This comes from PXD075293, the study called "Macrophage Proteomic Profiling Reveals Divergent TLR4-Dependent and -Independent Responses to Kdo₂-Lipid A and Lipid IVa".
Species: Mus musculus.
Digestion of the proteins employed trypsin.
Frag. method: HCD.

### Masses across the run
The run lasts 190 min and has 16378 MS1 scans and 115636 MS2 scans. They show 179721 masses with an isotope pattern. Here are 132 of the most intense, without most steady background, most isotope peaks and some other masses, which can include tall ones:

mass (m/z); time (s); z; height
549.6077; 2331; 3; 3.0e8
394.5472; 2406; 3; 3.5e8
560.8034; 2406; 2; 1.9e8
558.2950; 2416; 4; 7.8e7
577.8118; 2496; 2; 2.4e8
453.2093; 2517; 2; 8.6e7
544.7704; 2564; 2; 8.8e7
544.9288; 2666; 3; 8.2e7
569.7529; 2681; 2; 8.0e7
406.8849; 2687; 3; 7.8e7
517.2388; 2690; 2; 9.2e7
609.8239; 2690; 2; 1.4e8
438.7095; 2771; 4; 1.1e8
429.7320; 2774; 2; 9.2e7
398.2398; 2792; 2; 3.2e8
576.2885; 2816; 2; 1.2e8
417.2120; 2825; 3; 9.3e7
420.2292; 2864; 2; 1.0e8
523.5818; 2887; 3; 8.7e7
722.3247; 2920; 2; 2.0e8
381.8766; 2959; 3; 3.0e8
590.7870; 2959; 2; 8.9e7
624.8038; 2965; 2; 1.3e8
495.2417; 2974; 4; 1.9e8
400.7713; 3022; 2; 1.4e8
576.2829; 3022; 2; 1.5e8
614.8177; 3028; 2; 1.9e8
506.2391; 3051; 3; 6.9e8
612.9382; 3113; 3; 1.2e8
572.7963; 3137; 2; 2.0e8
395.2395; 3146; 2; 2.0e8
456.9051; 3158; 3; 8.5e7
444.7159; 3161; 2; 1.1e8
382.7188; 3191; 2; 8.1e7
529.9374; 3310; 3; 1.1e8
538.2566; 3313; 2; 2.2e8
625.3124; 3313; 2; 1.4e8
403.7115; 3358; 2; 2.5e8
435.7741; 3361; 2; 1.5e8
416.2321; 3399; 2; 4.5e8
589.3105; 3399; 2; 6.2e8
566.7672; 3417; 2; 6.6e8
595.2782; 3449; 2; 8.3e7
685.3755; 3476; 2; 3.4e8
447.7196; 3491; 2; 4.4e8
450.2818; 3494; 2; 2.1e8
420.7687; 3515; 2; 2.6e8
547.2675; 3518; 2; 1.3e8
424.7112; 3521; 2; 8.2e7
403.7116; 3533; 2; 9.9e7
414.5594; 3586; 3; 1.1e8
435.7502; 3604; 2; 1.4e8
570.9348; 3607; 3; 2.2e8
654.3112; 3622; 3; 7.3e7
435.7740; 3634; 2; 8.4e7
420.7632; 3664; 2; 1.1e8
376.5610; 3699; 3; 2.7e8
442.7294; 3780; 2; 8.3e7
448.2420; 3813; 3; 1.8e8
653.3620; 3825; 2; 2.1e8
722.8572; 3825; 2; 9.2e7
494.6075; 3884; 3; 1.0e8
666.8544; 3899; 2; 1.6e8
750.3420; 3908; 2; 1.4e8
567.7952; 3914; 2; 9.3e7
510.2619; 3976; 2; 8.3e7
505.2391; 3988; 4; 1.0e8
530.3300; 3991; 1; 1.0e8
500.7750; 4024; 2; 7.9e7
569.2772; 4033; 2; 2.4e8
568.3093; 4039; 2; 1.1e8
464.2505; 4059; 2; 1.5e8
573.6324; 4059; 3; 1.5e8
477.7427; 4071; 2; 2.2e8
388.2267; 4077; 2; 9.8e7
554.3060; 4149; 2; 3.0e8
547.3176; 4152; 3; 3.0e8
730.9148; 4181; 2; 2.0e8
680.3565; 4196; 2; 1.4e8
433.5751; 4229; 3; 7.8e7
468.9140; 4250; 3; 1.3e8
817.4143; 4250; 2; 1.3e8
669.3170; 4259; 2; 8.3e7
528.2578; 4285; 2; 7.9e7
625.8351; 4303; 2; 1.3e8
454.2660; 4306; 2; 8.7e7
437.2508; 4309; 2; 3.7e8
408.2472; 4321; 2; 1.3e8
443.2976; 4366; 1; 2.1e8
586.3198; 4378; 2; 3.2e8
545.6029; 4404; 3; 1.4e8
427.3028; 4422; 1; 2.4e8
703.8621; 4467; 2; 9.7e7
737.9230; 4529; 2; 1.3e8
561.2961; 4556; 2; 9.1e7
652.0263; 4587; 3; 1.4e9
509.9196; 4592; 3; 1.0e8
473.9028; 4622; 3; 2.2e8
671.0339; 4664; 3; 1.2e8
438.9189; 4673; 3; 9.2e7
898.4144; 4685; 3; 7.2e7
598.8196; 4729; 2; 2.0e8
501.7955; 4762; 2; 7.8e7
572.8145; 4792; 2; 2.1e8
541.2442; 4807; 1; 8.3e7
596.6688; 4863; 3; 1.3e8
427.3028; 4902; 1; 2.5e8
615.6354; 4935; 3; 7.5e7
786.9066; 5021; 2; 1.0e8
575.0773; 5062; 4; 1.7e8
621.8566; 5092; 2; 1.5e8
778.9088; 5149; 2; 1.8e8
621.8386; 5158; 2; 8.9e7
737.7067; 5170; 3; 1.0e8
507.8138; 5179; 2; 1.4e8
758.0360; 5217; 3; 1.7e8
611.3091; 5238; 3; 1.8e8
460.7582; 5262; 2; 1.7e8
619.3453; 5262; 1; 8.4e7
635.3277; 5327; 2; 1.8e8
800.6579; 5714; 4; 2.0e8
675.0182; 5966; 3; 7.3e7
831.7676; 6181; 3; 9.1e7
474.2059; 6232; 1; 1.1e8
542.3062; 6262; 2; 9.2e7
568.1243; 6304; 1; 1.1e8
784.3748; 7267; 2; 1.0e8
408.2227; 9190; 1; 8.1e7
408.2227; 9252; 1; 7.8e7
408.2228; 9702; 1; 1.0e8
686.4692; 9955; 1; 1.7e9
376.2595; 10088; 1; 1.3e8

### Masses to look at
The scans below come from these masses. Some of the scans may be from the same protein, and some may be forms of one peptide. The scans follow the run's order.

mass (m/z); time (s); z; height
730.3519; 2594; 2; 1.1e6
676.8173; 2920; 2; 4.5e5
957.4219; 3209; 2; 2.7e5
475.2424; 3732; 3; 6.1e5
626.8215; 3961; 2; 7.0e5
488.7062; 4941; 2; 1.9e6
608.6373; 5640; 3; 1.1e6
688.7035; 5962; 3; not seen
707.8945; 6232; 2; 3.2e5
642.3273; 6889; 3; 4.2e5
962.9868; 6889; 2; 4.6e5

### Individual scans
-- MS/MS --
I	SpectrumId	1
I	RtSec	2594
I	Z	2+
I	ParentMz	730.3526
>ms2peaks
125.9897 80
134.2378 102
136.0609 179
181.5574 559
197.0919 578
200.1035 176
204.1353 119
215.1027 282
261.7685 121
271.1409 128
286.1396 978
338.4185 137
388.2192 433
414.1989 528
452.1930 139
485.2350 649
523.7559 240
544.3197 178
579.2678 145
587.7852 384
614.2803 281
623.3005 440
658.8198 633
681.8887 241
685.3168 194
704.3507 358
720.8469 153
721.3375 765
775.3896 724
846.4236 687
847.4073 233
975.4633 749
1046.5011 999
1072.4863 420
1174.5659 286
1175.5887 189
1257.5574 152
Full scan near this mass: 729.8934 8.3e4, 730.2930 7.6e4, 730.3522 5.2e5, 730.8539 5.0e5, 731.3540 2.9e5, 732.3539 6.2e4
Candidates:
* (ac)-TAAQAEAAC(cam)RPSGK (secure)
From: a variant or close relative of Interleukin-1 receptor antagonist protein (Il1rn, P25085)
Marked peaks: 197.0919 is b2-H2O+, 200.1035 is int(AQ), 204.1353 is y2+, 215.1027 is b2+, 271.1409 is int(AAQ), 286.1396 is b3+, 388.2192 is y4+, 414.1989 is b4+, 485.2350 is b5+, 523.7559 is y10++, 544.3197 is y5+, 579.2678 is y11-NH3++, 587.7852 is y11++, 614.2803 is b6+, 623.3005 is y12++, 658.8198 is y13++, 685.3168 is b7+, 704.3507 is y6+, 721.3375 is prec-H2O++, 775.3896 is y7+, 846.4236 is y8+, 975.4633 is y9+, 1046.5011 is y10+, 1072.4863 is b10+, 1174.5659 is y11+

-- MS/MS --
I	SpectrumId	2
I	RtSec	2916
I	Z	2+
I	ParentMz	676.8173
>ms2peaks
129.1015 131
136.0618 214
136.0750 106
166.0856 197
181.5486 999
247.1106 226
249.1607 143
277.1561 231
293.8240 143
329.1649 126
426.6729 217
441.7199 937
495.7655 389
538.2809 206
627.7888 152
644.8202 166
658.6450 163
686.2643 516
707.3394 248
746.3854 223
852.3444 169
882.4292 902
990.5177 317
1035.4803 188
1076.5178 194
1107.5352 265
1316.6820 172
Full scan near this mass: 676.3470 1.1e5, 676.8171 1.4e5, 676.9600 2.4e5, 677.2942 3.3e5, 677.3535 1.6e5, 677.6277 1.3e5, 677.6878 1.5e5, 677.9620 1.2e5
Candidates:
* VM(ox)AEAQGFQEAR (probable)
From: Tumor necrosis factor receptor superfamily member 1B (Tnfrsf1b, P25119)
Marked peaks: 247.1106 is b2+, 644.8202 is prec-CH4SO++, 707.3394 is y6+, 1035.4803 is y9+

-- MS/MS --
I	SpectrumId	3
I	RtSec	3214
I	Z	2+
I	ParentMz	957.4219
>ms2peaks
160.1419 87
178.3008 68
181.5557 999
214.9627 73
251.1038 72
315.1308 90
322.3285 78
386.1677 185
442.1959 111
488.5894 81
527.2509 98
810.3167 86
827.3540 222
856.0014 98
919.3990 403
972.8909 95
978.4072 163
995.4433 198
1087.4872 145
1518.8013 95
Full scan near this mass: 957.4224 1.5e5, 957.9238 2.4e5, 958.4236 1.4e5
Candidates:
* (cam)-AGEAPTENPAPATEQSSAE (outside chance)
* AGE(cam)APTENPAPATEQSSAE (outside chance)
Too few site-determining ions to place the modification firmly.
From: Y-box-binding protein 3 (Ybx3, Q9JKB3), if the peptide is right
Marked peaks (top candidate): 315.1308 is b3+, 386.1677 is b4+, 442.1959 is int(PTEN), 827.3540 is b8+, 919.3990 is y9+, 978.4072 is b10-NH3+, 995.4433 is b10+, 1087.4872 is y11+

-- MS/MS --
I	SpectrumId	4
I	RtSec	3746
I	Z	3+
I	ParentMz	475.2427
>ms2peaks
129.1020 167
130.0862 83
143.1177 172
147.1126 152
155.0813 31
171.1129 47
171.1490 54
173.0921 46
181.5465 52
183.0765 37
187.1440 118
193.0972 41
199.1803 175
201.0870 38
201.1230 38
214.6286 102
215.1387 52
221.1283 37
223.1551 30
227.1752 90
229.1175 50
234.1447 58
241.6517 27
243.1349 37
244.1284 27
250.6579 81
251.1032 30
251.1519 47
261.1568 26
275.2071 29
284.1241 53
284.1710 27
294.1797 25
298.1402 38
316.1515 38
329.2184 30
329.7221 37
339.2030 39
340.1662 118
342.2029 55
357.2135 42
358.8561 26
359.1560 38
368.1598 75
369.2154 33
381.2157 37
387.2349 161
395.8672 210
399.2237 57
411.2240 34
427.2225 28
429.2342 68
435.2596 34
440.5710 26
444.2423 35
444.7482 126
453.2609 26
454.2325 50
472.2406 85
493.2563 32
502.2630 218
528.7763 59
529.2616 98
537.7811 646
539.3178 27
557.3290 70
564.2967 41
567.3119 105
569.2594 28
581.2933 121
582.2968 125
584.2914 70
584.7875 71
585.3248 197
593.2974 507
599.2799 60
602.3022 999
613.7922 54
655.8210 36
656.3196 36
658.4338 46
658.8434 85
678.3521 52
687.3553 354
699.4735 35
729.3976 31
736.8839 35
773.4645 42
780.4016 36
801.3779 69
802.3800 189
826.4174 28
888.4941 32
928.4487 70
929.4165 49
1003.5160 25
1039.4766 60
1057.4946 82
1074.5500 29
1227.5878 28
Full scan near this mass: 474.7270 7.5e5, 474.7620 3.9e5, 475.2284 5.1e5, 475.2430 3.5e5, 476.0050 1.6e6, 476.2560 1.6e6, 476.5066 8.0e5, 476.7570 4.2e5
Candidates: unknown

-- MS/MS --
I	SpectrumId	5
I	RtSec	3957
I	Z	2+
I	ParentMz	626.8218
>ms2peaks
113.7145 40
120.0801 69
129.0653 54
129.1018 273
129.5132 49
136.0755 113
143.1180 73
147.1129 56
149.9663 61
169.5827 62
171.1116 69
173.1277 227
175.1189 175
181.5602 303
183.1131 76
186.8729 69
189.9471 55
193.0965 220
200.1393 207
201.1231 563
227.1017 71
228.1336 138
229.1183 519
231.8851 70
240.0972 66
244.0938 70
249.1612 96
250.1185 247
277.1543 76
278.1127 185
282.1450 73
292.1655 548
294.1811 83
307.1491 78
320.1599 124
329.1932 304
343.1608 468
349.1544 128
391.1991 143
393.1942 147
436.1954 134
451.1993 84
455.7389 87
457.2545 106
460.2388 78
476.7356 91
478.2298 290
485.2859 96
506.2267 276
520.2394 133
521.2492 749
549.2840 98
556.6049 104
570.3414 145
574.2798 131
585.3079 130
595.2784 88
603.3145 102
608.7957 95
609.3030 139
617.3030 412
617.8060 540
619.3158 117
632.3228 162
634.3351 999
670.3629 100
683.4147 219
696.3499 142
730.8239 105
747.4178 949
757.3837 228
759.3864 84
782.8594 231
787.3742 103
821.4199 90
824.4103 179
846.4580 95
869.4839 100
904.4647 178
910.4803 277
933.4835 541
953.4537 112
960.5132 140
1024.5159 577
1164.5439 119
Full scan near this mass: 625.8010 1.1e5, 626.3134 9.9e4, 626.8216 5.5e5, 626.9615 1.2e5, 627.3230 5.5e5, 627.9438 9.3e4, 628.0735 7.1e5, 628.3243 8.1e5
Candidates:
* VENYLIQM(ox)AR (secure)
From: Programmed cell death protein 5 (Pdcd5, P56812)
Marked peaks: 136.0755 is Y immonium, 175.1189 is y1+, 201.1231 is a2+, 229.1183 is b2+, 244.0938 is int(EN), 249.1612 is int(YL-CO), 250.1185 is int(NY-CO), 277.1543 is int(YL), 278.1127 is int(NY), 329.1932 is y3-CH4SO+, 343.1608 is b3+, 391.1991 is int(NYL), 393.1942 is y3+, 455.7389 is y7++, 457.2545 is y4-CH4SO+, 478.2298 is a4+, 506.2267 is b4+, 520.2394 is int(ENYL), 521.2492 is y4+, 617.3030 is y5-NH3+, 619.3158 is b5+, 634.3351 is y5+, 683.4147 is y6-CH4SO+, 747.4178 is y6+, 910.4803 is y7+, 1024.5159 is y8+

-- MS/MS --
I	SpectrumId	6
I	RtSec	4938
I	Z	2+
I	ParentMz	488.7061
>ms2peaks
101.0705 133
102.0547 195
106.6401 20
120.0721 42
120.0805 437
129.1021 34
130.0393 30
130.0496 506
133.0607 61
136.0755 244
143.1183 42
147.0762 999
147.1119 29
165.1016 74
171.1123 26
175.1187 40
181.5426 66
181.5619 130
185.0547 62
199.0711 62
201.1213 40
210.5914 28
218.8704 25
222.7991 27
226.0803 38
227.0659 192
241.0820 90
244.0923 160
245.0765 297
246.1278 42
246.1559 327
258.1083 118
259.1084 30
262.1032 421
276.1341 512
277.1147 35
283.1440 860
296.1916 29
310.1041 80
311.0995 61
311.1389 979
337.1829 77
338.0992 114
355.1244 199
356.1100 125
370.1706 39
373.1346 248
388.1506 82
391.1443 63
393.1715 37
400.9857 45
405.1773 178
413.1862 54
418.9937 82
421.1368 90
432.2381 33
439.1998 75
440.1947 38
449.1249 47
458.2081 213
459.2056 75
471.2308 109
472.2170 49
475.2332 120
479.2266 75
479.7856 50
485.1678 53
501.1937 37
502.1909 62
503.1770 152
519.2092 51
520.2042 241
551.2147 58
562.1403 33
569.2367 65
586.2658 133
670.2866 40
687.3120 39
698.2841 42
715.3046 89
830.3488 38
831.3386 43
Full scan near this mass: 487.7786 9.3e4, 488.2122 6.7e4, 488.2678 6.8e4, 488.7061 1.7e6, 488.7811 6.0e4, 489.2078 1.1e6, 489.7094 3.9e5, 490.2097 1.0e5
Candidates:
* FYFQEDQ (probable)
From: Interleukin-1 receptor antagonist protein (Il1rn, P25085)
Marked peaks: 101.0705 is Q immonium, 102.0547 is E immonium, 120.0805 is F immonium, 130.0496 is y1-NH3+, 136.0755 is Y immonium, 147.0762 is y1+, 244.0923 is y2-H2O+, 245.0765 is y2-NH3+, 258.1083 is int(QE), 262.1032 is y2+, 276.1341 is int(FQ), 283.1440 is a2+, 311.1389 is b2+, 373.1346 is y3-H2O+, 391.1443 is y3+, 405.1773 is int(FQE), 439.1998 is int(YFQ), 440.1947 is b3-H2O+, 458.2081 is b3+, 501.1937 is y4-H2O+, 519.2092 is y4+, 520.2042 is int(FQED), 569.2367 is b4-NH3+, 586.2658 is b4+, 687.3120 is a5+, 698.2841 is b5-NH3+, 715.3046 is b5+

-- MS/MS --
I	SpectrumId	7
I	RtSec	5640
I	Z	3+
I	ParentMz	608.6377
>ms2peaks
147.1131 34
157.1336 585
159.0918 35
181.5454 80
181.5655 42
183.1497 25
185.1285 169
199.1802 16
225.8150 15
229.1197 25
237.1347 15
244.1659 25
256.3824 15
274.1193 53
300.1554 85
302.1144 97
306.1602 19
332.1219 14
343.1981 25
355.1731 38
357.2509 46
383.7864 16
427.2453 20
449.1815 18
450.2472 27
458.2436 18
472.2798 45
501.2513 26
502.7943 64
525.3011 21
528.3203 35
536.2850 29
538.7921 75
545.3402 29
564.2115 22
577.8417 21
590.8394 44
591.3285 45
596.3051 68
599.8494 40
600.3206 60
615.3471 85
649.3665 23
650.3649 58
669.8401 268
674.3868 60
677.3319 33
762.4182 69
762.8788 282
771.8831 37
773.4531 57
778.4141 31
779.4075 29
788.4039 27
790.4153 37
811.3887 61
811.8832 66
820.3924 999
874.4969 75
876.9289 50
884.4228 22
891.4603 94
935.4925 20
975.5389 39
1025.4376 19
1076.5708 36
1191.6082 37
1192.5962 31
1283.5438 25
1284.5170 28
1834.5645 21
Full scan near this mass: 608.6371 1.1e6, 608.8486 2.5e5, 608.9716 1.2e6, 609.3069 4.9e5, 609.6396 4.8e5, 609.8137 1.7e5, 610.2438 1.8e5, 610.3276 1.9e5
Candidates:
* AIDWFDGKEFSGNPIK (secure)
From: RNA-binding protein FUS (Fus, P56959)
Marked peaks: 147.1131 is y1+, 157.1336 is a2+, 159.0918 is W immonium, 185.1285 is b2+, 229.1197 is int(ID), 274.1193 is int(DW-CO), 300.1554 is b3+, 302.1144 is int(DW), 357.2509 is y3+, 449.1815 is int(DWF), 528.3203 is y5+, 538.7921 is y10++, 564.2115 is int(DWFD), 596.3051 is y11++, 615.3471 is y6+, 669.8401 is y12++, 762.4182 is y7+, 762.8788 is y13++, 811.3887 is y14-H2O++, 811.8832 is y14-NH3++, 820.3924 is y14++, 876.9289 is y15++, 891.4603 is y8+, 1076.5708 is y10+, 1191.6082 is y11+

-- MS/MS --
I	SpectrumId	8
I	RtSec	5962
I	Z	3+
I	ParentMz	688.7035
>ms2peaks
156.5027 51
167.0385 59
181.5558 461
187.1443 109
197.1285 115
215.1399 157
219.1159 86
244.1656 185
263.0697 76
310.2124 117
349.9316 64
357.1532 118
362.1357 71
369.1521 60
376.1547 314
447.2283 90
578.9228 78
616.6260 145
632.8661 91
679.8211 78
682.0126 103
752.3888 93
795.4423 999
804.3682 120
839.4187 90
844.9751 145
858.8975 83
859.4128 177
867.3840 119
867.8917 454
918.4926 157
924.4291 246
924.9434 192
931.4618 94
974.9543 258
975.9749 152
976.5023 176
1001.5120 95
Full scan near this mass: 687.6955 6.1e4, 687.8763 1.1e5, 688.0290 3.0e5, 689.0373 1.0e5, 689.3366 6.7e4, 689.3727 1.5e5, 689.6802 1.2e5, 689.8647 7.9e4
Candidates:
* IDM(ox)VPIDLHSVFLGIHGGK (uncertain)
From: Interleukin-1 receptor antagonist protein (Il1rn, P25085), if the peptide is right
Marked peaks: 310.2124 is int(VPI), 362.1357 is int(DM(ox)V), 376.1547 is b3+, 632.8661 is y12++, 795.4423 is y15++, 844.9751 is y16++, 918.4926 is y17++

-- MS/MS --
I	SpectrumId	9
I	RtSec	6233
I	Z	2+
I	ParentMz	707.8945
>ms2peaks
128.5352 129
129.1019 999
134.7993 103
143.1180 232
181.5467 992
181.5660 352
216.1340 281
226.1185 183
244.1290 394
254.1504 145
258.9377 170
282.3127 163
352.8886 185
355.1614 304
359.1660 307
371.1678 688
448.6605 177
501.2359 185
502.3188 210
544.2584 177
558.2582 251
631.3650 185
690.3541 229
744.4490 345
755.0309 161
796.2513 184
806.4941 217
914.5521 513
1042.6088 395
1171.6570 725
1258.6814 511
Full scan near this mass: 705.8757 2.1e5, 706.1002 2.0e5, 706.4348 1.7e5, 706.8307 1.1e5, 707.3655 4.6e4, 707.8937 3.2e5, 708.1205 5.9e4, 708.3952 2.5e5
Candidates:
* (cam)-VSEQGLIEILEK (favoured)
From: Programmed cell death protein 5 (Pdcd5, P56812), if the peptide is right
Marked peaks: 129.1019 is a1+, 216.1340 is a2+, 226.1185 is b2-H2O+, 244.1290 is b2+, 355.1614 is b3-H2O+, 501.2359 is b4+, 502.3188 is y4+, 558.2582 is b5+, 631.3650 is y5+, 744.4490 is y6+, 914.5521 is y8+, 1042.6088 is y9+, 1171.6570 is y10+, 1258.6814 is y11+

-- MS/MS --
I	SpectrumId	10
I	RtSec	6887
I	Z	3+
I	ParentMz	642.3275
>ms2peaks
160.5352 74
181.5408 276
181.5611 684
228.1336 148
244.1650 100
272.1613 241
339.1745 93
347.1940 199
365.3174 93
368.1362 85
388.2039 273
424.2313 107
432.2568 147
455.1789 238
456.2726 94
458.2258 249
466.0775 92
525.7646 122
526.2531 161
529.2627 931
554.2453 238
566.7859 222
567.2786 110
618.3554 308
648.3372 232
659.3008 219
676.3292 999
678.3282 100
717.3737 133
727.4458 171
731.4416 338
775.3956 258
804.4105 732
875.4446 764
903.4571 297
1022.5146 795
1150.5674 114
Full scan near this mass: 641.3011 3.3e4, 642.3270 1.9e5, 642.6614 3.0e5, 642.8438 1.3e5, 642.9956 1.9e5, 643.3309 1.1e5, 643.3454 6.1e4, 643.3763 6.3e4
Candidates:
* (cam)-ITGEAFVQFASQELAEK (favoured)
From: Heterogeneous nuclear ribonucleoprotein F (Hnrnpf, Q9Z2X1), if the peptide is right
Marked peaks: 228.1336 is int(VQ), 244.1650 is a2+, 272.1613 is b2+, 347.1940 is y3+, 458.2258 is b4+, 529.2627 is b5+, 566.7859 is y10-H2O++, 567.2786 is y10-NH3++, 648.3372 is a6+, 676.3292 is b6+, 717.3737 is y6+, 775.3956 is b7+, 804.4105 is y7+, 875.4446 is y8+, 903.4571 is b8+, 1022.5146 is y9+, 1150.5674 is y10+

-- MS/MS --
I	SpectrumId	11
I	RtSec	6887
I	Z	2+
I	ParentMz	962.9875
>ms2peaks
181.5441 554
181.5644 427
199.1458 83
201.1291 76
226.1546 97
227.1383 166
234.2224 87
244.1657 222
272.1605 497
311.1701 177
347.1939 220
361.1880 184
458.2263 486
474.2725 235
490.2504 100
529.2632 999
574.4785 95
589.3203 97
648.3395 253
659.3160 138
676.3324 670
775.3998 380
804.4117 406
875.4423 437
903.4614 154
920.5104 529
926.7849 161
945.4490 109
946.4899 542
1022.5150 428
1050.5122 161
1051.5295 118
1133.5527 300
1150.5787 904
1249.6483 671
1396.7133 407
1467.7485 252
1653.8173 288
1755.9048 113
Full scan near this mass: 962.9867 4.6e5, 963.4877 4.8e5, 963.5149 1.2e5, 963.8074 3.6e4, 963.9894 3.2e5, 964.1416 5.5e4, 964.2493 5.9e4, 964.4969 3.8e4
Candidates:
* (cam)-ITGEAFVQFASQELAEK (favoured)
From: Heterogeneous nuclear ribonucleoprotein F (Hnrnpf, Q9Z2X1), if the peptide is right
Marked peaks: 244.1657 is a2+, 272.1605 is b2+, 311.1701 is b3-H2O+, 347.1939 is y3+, 458.2263 is b4+, 529.2632 is b5+, 589.3203 is y5+, 648.3395 is a6+, 676.3324 is b6+, 775.3998 is b7+, 804.4117 is y7+, 875.4423 is y8+, 903.4614 is b8+, 1022.5150 is y9+, 1133.5527 is y10-NH3+, 1150.5787 is y10+, 1249.6483 is y11+, 1396.7133 is y12+, 1467.7485 is y13+, 1653.8173 is y15+

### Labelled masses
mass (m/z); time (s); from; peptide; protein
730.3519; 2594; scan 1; (ac)-TAAQAEAAC(cam)RPSGK; a variant or close relative of Il1rn
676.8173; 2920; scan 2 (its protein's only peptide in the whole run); VM(ox)AEAQGFQEAR; Tnfrsf1b (rests on one peptide)
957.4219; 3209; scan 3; (cam)-AGEAPTENPAPATEQSSAE (only a guess); Ybx3, if the peptide is right
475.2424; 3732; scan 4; unknown; -
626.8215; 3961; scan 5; VENYLIQM(ox)AR; Pdcd5
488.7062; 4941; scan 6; FYFQEDQ; Il1rn
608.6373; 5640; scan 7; AIDWFDGKEFSGNPIK; Fus
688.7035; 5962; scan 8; IDM(ox)VPIDLHSVFLGIHGGK (uncertain); Il1rn, if the peptide is right
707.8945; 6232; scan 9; (cam)-VSEQGLIEILEK (uncertain); Pdcd5, if the peptide is right
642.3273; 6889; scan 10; (cam)-ITGEAFVQFASQELAEK (uncertain); Hnrnpf, if the peptide is right
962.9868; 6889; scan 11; (cam)-ITGEAFVQFASQELAEK (uncertain); Hnrnpf, if the peptide is right

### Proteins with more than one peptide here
- Scans 1 and 6: 2 peptides of Interleukin-1 receptor antagonist protein (Il1rn, P25085) or of its close relatives. Scan 8 may belong here too.